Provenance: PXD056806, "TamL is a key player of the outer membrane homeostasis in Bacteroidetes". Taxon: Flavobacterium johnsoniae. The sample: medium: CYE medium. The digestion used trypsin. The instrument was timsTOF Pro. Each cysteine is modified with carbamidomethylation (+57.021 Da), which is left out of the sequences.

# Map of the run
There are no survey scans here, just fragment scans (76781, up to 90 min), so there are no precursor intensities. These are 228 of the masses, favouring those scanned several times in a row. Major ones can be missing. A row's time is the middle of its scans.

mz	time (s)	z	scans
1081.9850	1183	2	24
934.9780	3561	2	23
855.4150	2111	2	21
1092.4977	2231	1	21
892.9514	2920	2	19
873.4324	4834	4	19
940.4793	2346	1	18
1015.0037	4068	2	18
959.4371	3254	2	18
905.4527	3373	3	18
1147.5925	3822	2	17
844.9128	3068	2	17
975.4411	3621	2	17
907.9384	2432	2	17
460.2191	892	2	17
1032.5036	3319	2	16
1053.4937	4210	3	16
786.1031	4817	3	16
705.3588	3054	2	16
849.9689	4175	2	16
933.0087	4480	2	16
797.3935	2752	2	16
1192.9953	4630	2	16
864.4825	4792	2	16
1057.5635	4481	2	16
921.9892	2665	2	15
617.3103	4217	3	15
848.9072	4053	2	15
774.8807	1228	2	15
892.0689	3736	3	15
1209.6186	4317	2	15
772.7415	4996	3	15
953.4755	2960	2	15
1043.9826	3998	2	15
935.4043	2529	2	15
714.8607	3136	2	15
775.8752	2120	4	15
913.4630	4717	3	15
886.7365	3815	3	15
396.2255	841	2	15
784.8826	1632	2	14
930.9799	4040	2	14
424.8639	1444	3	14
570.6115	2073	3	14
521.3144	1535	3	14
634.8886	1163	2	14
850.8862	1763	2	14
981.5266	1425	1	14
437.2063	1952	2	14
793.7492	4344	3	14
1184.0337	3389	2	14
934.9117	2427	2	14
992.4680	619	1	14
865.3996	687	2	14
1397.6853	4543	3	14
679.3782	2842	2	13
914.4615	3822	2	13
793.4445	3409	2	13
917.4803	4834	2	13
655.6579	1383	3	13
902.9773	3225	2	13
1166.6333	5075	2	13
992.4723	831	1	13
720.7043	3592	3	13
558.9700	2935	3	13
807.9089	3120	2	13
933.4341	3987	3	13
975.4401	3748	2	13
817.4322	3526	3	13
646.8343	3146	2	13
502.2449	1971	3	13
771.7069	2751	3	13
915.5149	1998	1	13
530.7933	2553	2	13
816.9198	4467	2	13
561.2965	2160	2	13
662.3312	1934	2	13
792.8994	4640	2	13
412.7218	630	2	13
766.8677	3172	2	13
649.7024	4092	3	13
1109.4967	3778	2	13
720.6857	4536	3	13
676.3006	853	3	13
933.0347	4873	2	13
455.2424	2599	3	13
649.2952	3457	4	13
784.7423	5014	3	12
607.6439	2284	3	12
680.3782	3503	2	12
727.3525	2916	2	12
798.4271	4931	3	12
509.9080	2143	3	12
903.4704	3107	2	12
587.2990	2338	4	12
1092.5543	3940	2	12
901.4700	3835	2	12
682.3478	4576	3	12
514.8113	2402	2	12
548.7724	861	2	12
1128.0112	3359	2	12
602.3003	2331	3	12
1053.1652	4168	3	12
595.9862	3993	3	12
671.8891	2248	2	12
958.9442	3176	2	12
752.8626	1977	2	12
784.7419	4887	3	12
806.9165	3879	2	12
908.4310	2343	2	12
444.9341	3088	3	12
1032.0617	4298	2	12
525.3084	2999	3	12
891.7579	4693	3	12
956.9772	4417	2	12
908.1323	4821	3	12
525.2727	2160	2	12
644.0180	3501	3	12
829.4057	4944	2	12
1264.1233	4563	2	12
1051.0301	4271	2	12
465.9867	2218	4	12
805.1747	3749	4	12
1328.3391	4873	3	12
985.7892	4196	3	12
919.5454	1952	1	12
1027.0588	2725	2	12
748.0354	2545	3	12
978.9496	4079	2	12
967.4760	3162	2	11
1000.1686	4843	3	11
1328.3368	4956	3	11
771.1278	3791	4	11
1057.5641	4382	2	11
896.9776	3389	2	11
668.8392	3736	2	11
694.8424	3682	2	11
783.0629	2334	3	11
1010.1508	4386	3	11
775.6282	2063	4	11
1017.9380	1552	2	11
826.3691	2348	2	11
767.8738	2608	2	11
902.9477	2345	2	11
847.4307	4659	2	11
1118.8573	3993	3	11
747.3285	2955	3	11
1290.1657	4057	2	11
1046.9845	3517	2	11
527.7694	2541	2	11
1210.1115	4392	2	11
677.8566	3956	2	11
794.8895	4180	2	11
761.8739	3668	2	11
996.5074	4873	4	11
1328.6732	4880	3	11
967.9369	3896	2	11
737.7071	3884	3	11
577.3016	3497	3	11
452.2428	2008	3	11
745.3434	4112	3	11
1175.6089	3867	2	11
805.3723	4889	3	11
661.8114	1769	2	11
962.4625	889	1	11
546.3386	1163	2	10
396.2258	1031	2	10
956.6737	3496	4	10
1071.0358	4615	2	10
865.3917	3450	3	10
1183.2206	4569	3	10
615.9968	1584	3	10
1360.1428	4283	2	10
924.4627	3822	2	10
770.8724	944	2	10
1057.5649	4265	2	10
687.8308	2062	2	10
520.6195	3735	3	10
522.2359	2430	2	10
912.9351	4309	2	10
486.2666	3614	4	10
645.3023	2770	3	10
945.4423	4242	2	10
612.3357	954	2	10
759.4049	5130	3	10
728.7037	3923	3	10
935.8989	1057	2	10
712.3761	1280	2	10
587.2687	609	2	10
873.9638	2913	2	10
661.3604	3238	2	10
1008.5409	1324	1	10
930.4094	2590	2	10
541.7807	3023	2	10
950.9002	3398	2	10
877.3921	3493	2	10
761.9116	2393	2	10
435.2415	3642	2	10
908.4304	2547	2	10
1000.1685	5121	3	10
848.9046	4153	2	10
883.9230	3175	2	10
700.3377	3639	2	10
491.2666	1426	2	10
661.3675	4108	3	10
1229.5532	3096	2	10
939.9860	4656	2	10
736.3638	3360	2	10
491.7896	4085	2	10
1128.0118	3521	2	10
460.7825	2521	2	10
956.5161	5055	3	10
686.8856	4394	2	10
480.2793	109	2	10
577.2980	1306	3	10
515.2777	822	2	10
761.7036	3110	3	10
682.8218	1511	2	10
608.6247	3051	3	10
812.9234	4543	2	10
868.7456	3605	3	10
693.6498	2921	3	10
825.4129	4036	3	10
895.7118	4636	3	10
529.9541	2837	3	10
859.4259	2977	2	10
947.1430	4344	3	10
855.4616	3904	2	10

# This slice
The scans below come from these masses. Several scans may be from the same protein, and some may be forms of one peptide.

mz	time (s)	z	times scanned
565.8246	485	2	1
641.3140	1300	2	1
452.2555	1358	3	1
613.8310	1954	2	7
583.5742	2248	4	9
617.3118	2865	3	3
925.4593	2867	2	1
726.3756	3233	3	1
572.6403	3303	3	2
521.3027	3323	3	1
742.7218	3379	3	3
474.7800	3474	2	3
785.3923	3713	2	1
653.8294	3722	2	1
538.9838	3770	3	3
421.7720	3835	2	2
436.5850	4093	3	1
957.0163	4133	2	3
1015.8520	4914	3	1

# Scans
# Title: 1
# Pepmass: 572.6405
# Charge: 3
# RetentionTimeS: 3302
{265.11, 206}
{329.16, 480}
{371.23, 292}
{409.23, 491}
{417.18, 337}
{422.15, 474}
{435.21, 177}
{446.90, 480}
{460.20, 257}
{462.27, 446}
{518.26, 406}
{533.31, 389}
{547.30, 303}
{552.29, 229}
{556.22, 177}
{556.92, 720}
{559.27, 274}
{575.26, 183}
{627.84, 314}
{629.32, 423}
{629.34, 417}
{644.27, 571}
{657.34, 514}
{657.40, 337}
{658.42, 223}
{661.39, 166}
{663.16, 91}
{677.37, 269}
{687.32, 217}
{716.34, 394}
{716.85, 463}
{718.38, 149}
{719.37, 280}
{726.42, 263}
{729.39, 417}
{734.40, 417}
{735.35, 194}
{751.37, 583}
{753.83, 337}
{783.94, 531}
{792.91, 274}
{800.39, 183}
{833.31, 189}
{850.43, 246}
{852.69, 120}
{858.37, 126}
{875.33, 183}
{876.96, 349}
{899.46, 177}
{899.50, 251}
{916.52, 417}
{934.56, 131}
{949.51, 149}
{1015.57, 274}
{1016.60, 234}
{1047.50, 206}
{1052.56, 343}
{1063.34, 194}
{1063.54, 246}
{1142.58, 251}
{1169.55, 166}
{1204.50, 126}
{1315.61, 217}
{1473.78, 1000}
Sequences that fit:
  LESSFHVVVGQASSIR, 90%
Peaks accounted for: 409.23 is y8^2; 462.27 is y4; 533.31 is y5; 718.38 is y7; 792.91 is y15-18^2; 800.39 is b7; 899.46 is b8; 899.50 is y9-17; 916.52 is y9; 1015.57 is y10; 1473.78 is y14

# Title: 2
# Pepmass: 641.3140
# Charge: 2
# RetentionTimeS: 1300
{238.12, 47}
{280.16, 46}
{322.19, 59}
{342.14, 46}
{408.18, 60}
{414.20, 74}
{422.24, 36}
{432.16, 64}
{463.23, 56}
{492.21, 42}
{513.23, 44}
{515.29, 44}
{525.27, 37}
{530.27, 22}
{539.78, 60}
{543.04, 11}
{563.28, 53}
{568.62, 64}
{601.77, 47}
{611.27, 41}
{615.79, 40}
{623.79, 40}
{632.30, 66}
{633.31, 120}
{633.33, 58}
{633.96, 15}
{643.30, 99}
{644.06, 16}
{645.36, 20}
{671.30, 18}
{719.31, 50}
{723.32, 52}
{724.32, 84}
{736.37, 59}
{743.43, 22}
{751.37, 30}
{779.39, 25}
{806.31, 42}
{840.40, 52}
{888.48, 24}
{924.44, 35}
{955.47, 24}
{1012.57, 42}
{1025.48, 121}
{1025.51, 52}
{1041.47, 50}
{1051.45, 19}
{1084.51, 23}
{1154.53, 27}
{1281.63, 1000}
Sequences that fit:
  KQTGMSPTEFR, 99%
Peaks accounted for: 322.19 is y2; 513.23 is y9^2; 632.30 is precursor-18^2; 633.31 is b6; 736.37 is y6; 924.44 is y8; 1025.48 is y9; 1281.63 is precursor

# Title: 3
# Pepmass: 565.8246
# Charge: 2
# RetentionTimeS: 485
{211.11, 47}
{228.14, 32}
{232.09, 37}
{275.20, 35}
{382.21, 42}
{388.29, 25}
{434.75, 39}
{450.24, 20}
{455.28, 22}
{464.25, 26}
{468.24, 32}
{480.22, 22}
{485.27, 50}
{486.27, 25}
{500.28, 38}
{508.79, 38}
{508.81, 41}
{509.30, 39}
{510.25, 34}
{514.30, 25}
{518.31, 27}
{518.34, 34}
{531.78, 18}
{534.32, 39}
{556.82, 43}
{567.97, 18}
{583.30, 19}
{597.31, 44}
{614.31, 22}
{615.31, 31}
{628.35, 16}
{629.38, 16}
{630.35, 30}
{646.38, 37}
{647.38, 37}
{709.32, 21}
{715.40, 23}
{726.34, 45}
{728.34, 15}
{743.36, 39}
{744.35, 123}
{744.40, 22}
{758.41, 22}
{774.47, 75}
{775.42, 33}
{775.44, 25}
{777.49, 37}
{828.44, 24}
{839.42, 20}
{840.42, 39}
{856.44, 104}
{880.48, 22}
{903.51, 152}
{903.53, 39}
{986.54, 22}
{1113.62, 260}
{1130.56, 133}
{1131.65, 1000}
Sequences that fit:
  NLEKEEIKK, 99%
Peaks accounted for: 211.11 is b2-17; 228.14 is b2; 275.20 is y2; 388.29 is y3; 468.24 is b4-17; 485.27 is b4; 508.81 is y8^2; 556.82 is precursor-18^2; 614.31 is b5; 628.35 is y5-18; 646.38 is y5; 726.34 is b6-17; 743.36 is b6; 774.47 is y6; 828.44 is a7; 839.42 is b7-17; 856.44 is b7; 903.51 is y7

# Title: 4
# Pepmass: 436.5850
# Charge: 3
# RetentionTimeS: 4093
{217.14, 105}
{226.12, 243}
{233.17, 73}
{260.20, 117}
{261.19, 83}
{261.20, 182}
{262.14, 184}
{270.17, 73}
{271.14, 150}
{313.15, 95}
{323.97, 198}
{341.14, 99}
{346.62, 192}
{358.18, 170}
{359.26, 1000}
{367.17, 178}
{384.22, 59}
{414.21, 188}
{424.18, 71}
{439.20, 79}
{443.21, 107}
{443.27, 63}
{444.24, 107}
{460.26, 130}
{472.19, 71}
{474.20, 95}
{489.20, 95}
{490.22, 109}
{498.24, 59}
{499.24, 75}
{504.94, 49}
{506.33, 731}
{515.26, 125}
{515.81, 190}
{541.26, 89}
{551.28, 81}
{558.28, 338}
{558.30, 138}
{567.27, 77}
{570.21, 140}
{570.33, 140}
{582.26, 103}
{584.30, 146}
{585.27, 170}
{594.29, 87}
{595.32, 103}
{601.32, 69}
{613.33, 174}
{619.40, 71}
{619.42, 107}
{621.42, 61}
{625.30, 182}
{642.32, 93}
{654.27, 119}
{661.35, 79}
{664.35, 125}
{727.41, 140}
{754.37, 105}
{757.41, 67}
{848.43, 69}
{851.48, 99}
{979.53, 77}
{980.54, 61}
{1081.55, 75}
Sequences that fit:
  SIKDNMLFVLK, 99%
Peaks accounted for: 260.20 is y2; 271.14 is b5-17^2; 359.26 is y3; 444.24 is b4; 474.20 is int DNML; 506.33 is y4; 541.26 is b5-17; 558.28 is b5; 619.42 is y5; 979.53 is y8

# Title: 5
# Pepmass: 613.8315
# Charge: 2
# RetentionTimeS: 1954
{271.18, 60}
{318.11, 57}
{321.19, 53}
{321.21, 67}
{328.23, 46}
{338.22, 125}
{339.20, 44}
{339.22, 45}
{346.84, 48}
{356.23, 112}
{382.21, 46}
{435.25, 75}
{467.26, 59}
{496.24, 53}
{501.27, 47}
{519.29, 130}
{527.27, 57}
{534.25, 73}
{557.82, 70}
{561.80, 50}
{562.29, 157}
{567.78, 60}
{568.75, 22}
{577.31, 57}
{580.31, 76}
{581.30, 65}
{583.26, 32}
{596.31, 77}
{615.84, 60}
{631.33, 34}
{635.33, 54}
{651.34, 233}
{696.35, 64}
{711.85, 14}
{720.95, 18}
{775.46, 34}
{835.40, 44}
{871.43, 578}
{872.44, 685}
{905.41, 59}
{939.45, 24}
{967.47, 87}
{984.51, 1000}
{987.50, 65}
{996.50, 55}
Sequences that fit:
  NKIYGAYELR, 99%
Peaks accounted for: 271.18 is y2-17; 328.23 is a3; 338.22 is b3-18; 339.20 is b3-17; 356.23 is b3; 519.29 is b4; 562.29 is y4-18; 580.31 is y4; 651.34 is y5; 871.43 is y7; 939.45 is b8; 967.47 is y8-17; 984.51 is y8

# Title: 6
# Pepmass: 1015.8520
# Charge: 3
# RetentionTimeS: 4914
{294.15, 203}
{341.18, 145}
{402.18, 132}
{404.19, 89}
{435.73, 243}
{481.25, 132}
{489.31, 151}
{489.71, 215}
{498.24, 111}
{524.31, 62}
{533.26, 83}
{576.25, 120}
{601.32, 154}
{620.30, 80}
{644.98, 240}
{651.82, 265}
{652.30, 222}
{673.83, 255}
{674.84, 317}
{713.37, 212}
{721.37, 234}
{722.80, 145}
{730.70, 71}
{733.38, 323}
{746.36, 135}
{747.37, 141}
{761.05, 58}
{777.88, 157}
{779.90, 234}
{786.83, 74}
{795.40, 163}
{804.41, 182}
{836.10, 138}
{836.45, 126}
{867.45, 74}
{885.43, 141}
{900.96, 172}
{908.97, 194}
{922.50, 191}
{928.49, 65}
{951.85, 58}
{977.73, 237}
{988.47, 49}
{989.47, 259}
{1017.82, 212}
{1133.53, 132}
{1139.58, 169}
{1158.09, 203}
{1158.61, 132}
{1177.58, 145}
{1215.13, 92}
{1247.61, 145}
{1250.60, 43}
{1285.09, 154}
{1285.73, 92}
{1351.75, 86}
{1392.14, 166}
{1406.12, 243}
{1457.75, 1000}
Sequences that fit:
  CIQSSGIELSGLTLEPLASADAVLSQEEK, 90%
Peaks accounted for: 402.18 is b3; 533.26 is y4; 576.25 is b5; 733.38 is y6; 746.36 is b7; 900.96 is y17^2; 988.47 is b9; 1247.61 is y12; 1457.75 is y14

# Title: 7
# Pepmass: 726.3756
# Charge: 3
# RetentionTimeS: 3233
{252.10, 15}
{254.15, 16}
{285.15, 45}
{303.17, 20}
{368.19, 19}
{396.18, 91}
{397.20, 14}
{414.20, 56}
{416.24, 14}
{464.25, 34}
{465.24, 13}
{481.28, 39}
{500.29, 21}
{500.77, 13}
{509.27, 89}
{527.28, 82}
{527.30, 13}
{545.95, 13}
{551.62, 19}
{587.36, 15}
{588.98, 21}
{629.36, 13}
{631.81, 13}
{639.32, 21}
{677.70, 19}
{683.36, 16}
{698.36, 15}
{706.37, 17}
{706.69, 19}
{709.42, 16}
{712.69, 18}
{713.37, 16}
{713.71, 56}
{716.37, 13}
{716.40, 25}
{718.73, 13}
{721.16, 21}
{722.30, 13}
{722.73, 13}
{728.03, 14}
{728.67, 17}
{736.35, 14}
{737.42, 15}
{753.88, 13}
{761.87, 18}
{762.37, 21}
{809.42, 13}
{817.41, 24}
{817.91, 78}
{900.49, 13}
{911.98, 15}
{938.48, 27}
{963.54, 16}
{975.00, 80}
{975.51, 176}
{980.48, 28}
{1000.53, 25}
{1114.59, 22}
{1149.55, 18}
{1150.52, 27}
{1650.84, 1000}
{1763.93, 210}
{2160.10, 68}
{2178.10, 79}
Sequences that fit:
  EVGQIPIYYNHFSTGRPAK, 99%
Peaks accounted for: 396.18 is b4-18; 414.20 is b4; 500.77 is y9^2; 509.27 is b5-18; 527.28 is b5; 639.32 is y11^2; 683.36 is y18^3; 709.42 is a7; 716.40 is y7; 737.42 is b7; 817.41 is y14-17^2; 900.49 is b8; 975.00 is y17^2; 975.51 is y17^2+i; 980.48 is b17^2; 1000.53 is y9; 1114.59 is y10; 1650.84 is y14; 1763.93 is y15

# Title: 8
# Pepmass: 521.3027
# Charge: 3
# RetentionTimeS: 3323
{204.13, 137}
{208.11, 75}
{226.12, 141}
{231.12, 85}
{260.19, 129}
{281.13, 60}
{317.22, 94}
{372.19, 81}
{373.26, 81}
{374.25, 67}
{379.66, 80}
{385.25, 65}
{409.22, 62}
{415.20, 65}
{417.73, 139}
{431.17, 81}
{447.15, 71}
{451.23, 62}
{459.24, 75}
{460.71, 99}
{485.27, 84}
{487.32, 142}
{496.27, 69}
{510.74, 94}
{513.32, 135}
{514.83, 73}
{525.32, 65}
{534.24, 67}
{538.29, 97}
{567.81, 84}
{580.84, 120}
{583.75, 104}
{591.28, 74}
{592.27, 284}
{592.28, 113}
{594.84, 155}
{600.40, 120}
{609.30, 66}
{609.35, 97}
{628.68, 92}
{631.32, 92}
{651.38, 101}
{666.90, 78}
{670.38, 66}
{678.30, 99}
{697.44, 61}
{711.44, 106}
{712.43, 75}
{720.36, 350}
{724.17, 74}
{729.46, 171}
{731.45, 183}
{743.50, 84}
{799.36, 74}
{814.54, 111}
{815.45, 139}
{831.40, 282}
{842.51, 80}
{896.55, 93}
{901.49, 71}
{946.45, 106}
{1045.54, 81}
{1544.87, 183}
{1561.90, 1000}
Sequences that fit:
  KNEYGKLEILGIGK, 99%
Peaks accounted for: 204.13 is y2; 226.12 is b2-17; 317.22 is y3; 372.19 is b3; 487.32 is y5; 538.29 is b9^2; 592.27 is b5; 594.84 is b10^2; 600.40 is y6; 651.38 is y12-18^2; 711.44 is y7-18; 712.43 is y7-17; 720.36 is b6; 729.46 is y7; 815.45 is b7-18

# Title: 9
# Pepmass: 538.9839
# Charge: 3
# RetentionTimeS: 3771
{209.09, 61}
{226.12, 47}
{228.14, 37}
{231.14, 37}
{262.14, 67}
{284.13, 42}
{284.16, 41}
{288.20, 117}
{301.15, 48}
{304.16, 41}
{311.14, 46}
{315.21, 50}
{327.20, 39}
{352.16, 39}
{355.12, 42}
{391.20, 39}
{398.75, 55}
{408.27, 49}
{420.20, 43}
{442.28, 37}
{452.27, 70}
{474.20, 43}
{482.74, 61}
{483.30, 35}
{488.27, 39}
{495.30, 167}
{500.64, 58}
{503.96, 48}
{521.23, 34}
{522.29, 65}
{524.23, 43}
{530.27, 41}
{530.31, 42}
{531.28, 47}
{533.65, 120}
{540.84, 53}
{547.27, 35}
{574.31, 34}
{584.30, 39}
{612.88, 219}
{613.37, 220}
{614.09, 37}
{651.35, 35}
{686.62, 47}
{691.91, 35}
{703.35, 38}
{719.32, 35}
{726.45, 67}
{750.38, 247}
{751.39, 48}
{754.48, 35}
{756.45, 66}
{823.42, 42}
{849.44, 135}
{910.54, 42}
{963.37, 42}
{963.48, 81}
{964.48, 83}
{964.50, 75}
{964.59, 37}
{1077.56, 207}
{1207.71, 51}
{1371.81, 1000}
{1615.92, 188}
Sequences that fit:
  DKFGSVVRPVLELR, 90%
Peaks accounted for: 226.12 is b2-18; 288.20 is y2; 315.21 is y5^2; 391.20 is b3; 442.28 is int SVVR; 500.64 is y13^3; 612.88 is y11^2; 613.37 is y11^2+i; 726.45 is y6; 964.59 is y8-17; 1207.71 is y11-17; 1371.81 is y12
Likely co-fragmented peptide: LNVNNLFDK [z=2] - 228.14 is b2; 262.14 is y2; 327.20 is b3; 522.29 is y4; 750.38 is y6; 963.48 is y8

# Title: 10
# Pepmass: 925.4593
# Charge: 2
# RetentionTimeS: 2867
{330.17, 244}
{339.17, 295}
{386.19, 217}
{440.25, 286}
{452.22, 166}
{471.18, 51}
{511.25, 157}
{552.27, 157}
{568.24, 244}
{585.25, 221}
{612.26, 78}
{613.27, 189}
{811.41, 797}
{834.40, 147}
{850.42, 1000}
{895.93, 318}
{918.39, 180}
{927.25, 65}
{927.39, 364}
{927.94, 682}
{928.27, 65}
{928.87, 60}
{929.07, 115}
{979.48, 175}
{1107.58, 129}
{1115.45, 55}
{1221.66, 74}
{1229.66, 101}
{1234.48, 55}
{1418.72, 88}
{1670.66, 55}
Sequences that fit:
  IDGQSEIKEPIGMYGGR, 90%
Peaks accounted for: 452.22 is y4; 612.26 is b6-18; 811.41 is y15^2; 850.42 is y8; 979.48 is y9; 1107.58 is y10; 1418.72 is y13-18

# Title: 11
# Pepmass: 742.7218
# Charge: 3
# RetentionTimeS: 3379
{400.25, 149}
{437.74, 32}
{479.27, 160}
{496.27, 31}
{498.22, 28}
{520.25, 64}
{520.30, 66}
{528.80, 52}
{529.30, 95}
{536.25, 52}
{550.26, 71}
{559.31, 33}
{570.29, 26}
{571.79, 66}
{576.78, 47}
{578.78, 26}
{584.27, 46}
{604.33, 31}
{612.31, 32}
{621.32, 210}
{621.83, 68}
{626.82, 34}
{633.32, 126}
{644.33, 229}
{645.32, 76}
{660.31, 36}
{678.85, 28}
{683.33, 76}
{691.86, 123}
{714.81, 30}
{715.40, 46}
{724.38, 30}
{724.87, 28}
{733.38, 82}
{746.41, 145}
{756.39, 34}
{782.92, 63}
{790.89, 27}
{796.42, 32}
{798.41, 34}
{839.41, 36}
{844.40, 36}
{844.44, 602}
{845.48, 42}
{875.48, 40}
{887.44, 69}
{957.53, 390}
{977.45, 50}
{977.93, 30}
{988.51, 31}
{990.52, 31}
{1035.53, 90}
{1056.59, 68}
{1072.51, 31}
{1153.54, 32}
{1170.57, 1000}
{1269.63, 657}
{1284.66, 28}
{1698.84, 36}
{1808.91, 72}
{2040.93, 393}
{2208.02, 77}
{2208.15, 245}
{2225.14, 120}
Sequences that fit:
  VGSETIKGDPDAVLTVDEPVGK, 99%
Peaks accounted for: 400.25 is y4; 479.27 is y9^2; 528.80 is y10^2; 529.30 is y5; 550.26 is b11^2; 576.78 is b12-18^2; 621.83 is y12^2; 626.82 is b13-17^2; 644.33 is y6; 691.86 is b14^2; 715.40 is b7; 733.38 is b15-18^2; 756.39 is y15^2; 782.92 is b16-18^2; 844.44 is y8; 887.44 is b9; 957.53 is y9; 1035.53 is y20^2; 1056.59 is y10; 1153.54 is b12-17; 1170.57 is b12; 1269.63 is b13; 1808.91 is b18-18
Likely co-fragmented peptide: AISDYMKDNAQNQLLESER [z=3] - 633.32 is y5; 746.41 is y6; 988.51 is y8; 2040.93 is y17

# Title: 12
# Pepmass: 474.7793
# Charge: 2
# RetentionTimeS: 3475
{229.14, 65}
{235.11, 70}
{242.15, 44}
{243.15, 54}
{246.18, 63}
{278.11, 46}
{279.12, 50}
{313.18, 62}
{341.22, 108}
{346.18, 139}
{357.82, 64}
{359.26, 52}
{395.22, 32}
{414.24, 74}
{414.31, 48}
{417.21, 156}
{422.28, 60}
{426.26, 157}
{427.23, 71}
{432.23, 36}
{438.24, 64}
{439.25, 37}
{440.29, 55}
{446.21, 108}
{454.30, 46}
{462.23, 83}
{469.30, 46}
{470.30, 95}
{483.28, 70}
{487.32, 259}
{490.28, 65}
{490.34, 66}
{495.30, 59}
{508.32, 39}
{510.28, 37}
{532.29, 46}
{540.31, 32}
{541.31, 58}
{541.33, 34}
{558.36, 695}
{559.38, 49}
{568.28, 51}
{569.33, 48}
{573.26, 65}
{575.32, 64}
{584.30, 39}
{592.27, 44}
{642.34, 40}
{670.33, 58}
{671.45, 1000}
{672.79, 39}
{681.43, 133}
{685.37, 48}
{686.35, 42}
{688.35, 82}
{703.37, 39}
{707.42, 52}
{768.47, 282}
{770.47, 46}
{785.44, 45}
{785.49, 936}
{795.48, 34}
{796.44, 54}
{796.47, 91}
Sequences that fit:
  YNLAQLVK, 99%
Peaks accounted for: 242.15 is int QL; 246.18 is y2; 278.11 is b2; 341.22 is int QLV; 359.26 is y3; 427.23 is int NLAQ; 462.23 is b4; 470.30 is y4-17; 487.32 is y4; 541.33 is y5-17; 558.36 is y5; 573.26 is b5-17; 671.45 is y6; 685.37 is b6-18; 686.35 is b6-17; 703.37 is b6; 768.47 is y7-17; 785.49 is y7

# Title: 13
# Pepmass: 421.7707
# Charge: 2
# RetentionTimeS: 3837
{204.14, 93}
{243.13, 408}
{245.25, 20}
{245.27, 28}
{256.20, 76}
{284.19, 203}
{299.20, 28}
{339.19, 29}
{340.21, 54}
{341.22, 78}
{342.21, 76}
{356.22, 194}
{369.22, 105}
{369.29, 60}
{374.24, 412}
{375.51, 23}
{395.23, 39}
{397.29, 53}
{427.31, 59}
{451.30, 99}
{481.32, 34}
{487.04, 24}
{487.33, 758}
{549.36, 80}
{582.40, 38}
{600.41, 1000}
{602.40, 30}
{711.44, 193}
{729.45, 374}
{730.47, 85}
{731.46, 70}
Against scan 8, the neutral mass is about 719.36 Da lighter. Recurring here: scan 8's y2, y5, y6 and y7.
Sequences that fit:
  LEILGIGK, 99%
Peaks accounted for: 204.14 is y2; 243.13 is b2; 341.22 is int LGIG; 356.22 is b3; 374.24 is y4; 397.29 is int ILGI; 487.33 is y5; 600.41 is y6; 711.44 is y7-18; 729.45 is y7

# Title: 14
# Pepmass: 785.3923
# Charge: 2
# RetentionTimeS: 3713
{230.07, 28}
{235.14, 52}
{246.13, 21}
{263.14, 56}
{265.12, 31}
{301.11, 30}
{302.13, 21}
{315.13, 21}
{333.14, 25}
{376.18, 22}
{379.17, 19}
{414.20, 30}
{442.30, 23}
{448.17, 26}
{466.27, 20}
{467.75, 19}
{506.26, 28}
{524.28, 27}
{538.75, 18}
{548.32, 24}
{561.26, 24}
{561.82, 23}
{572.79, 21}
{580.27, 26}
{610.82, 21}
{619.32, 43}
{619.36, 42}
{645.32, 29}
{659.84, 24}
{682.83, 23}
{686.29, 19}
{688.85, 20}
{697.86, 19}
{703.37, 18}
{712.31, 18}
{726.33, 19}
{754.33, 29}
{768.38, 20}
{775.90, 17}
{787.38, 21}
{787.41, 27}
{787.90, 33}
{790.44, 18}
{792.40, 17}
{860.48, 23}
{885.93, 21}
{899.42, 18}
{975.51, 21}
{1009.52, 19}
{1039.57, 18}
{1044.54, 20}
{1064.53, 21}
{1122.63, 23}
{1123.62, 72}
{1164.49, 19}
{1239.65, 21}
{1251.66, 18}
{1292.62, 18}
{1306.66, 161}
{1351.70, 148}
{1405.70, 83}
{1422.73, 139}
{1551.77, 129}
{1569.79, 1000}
Sequences that fit:
  YVDKIKDFLDNAE, 99%
Peaks accounted for: 235.14 is a2; 263.14 is b2; 315.13 is y3-18; 333.14 is y3; 448.17 is y4; 506.26 is b4; 561.82 is b9^2; 610.82 is b10-17^2; 619.32 is b10^2; 619.36 is b5; 645.32 is y11-18^2; 1009.52 is b8; 1064.53 is y9; 1122.63 is b9; 1351.70 is b11; 1405.70 is b12-17; 1422.73 is b12; 1569.79 is precursor

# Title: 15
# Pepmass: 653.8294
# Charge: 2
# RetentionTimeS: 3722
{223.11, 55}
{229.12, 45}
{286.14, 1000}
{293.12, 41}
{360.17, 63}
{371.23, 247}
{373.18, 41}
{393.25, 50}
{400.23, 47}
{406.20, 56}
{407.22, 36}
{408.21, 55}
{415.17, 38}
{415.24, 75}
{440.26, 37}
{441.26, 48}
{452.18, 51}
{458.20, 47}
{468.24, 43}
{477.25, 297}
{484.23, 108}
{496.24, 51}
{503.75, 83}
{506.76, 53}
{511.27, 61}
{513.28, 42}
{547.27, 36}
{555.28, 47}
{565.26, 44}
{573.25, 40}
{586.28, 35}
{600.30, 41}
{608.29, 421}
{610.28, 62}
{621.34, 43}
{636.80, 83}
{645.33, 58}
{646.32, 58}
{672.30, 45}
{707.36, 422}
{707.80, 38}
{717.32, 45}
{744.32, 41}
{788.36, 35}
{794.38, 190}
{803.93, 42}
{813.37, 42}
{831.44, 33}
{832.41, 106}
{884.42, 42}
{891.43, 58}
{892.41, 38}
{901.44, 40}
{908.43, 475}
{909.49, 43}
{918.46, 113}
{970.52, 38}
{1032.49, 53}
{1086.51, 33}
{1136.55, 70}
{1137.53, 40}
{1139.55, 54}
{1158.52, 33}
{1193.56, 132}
Sequences that fit:
  LGDLNSVMACVK, 99%
Peaks accounted for: 229.12 is int DL; 286.14 is b3; 406.20 is y3; 477.25 is y4; 496.24 is b5-17; 511.27 is y9^2; 600.30 is b6; 608.29 is y5; 645.33 is precursor-17^2; 707.36 is y6; 794.38 is y7; 813.37 is b8-17; 884.42 is b9-17; 901.44 is b9; 908.43 is y8; 1136.55 is y10; 1193.56 is y11

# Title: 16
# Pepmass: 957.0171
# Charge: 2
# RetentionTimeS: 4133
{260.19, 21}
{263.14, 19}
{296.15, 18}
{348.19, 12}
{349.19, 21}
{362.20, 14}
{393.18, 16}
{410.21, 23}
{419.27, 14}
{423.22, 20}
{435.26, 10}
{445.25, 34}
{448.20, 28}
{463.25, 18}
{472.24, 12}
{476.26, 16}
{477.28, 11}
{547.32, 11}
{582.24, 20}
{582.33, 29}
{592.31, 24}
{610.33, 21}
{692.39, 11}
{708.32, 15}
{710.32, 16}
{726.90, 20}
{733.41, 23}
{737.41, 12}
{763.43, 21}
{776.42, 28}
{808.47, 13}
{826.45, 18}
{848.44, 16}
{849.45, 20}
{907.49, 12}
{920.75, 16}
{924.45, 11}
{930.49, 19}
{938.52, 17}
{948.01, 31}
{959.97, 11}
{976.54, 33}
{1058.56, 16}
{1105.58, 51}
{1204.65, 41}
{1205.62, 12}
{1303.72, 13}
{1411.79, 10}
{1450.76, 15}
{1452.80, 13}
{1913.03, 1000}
Sequences that fit:
  VYVTFVVEKDGSLTDIK, 99%
Peaks accounted for: 263.14 is b2; 362.20 is b3; 445.25 is b4-18; 463.25 is b4; 472.24 is int VEKD; 476.26 is y4; 592.31 is b5-18; 610.33 is b5; 733.41 is y7; 776.42 is y14^2; 808.47 is b7; 848.44 is y8; 907.49 is y16^2; 948.01 is precursor-18^2; 976.54 is y9; 1105.58 is y10; 1204.65 is y11; 1303.72 is y12; 1450.76 is y13; 1913.03 is precursor

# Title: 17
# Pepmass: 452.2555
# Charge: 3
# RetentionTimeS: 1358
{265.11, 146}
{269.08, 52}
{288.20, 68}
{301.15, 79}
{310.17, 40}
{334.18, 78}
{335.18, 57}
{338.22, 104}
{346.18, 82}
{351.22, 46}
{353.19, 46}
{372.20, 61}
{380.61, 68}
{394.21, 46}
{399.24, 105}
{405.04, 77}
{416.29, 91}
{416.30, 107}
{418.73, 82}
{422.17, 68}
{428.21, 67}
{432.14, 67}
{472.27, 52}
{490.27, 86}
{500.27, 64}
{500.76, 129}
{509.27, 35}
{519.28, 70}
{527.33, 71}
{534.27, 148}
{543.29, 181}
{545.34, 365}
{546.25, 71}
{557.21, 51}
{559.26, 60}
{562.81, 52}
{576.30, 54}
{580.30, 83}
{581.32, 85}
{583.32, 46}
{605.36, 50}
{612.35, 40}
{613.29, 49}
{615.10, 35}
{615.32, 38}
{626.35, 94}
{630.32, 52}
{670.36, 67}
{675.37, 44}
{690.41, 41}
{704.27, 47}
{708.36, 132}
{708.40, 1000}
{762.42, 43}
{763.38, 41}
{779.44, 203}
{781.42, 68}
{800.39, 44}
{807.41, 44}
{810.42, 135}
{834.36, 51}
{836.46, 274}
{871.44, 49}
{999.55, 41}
Sequences that fit:
  NKIYGAYELRK, 99%
Peaks accounted for: 338.22 is b3-18; 399.24 is int ELR; 416.30 is y3; 418.73 is y7^2; 500.27 is y8^2; 527.33 is y4-18; 545.34 is y4; 612.35 is y10-17^2; 630.32 is b6-17; 708.40 is y5; 762.42 is y6-17; 779.44 is y6; 810.42 is b7; 836.46 is y7

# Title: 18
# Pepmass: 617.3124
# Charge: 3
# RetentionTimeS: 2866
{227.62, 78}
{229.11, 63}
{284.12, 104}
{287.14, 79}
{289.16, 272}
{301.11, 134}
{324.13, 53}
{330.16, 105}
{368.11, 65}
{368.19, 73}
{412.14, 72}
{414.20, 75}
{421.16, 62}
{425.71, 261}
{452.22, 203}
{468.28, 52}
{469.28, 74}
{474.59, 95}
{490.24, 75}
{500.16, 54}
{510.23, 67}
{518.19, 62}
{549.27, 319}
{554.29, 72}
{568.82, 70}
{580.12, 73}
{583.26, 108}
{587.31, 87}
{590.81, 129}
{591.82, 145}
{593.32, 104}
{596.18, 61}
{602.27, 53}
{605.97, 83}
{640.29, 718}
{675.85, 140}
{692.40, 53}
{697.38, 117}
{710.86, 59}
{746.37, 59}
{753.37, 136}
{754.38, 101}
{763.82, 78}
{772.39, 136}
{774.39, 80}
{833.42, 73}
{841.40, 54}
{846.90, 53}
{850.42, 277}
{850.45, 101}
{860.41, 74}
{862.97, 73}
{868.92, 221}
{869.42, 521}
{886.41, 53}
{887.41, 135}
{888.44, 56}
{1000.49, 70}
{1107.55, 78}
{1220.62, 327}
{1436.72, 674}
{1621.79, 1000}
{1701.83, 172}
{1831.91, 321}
Sequences that fit:
  IDGQSEIKEPIGMYGGR, 99%
Peaks accounted for: 229.11 is b2; 289.16 is y3; 301.11 is int DGQ; 330.16 is int SEI; 414.20 is b4; 425.71 is y8^2; 452.22 is y4; 468.28 is int IKEP; 490.24 is y9^2; 549.27 is b10^2; 554.29 is y10^2; 583.26 is y5; 640.29 is y6; 753.37 is y7; 772.39 is b14-18^2; 850.42 is y8; 860.41 is y16-17^2; 868.92 is y16^2; 1000.49 is b9; 1107.55 is y10; 1220.62 is y11; 1436.72 is y13; 1621.79 is y15

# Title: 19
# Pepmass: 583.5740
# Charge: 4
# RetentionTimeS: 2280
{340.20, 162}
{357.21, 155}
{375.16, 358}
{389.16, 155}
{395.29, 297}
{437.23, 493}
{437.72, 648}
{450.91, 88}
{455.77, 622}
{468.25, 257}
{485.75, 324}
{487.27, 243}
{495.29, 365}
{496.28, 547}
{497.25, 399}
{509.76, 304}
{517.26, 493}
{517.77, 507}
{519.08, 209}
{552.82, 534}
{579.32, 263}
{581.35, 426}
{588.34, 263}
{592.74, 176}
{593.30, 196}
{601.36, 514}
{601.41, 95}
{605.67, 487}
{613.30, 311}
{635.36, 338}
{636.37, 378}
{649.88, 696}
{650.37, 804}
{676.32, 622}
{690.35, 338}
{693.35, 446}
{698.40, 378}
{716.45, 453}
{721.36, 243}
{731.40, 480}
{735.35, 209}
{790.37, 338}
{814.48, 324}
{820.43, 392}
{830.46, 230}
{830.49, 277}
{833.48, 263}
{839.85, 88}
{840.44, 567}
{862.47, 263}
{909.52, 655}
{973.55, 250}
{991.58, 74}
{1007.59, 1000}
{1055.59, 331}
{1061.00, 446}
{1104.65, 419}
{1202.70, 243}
Sequences that fit:
  EEIKPNQPPPPPPPPKVDQVK, 90%
Peaks accounted for: 340.20 is int KPN; 357.21 is y3-17; 455.77 is y8^2; 495.29 is y9-18^2; 517.26 is b9^2; 552.82 is y10^2; 579.32 is precursor-17^4; 588.34 is y5; 601.36 is y11^2; 649.88 is y12^2; 693.35 is b6-18; 698.40 is y13^2; 1007.59 is y9; 1104.65 is y10

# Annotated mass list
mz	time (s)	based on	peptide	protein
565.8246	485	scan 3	NLEKEEIKK	prmC
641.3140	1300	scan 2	KQTGMSPTEFR	Transcriptional regulator, AraC family (A5FJ56)
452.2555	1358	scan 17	NKIYGAYELRK	Outer membrane transport energization protein TonB (A0A1M5T6L6)
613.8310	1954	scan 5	NKIYGAYELR	Outer membrane transport energization protein TonB (A0A1M5T6L6)
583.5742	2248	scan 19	EEIKPNQPPPPPPPPKVDQVK	Outer membrane transport energization protein TonB (A0A1M5T6L6)
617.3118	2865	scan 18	IDGQSEIKEPIGMYGGR	ftsA
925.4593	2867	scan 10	IDGQSEIKEPIGMYGGR	ftsA
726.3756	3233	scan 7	EVGQIPIYYNHFSTGRPAK	Periplasmic beta-glucosidase (A0A1M5GDM2)
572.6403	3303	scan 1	LESSFHVVVGQASSIR	ftsA
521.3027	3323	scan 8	KNEYGKLEILGIGK	ftsA
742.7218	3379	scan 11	VGSETIKGDPDAVLTVDEPVGK	Outer membrane transport energization protein TonB (A0A1M5T6L6)
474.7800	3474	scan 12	YNLAQLVK	Periplasmic beta-glucosidase (A0A1M5GDM2)
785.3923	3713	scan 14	YVDKIKDFLDNAE	ftsA
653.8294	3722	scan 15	LGDLNSVMACVK	Periplasmic beta-glucosidase (A0A1M5GDM2)
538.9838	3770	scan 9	DKFGSVVRPVLELR	Periplasmic beta-glucosidase (A0A1M5GDM2)
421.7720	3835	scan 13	LEILGIGK	ftsA
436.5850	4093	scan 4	SIKDNMLFVLK	Cell division ATP-binding protein FtsE (A5FHQ2)
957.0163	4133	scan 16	VYVTFVVEKDGSLTDIK	Outer membrane transport energization protein TonB (A0A1M5T6L6)
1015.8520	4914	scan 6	CIQSSGIELSGLTLEPLASADAVLSQEEK	ftsA

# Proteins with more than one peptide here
- Scans 1, 6, 8, 10, 13, 14 and 18: 6 peptides of Cell division protein FtsA (ftsA, A5FIX0). These scans cover residues 24-37, 136-168, 173-201 and 458-470 of its 470 residues.
- Scans 5, 11, 16, 17 and 19: 5 peptides of Outer membrane transport energization protein TonB (SAMN05444388_11110, A0A1M5T6L6). These scans cover residues 19-29, 84-104, 131-152 and 204-220 of its 267 residues.
- Scans 7, 9, 12 and 15: 4 peptides of Periplasmic beta-glucosidase (SAMN05444388_101366, A0A1M5GDM2). These scans cover residues 190-201, 319-326, 577-595 and 668-681 of its 743 residues.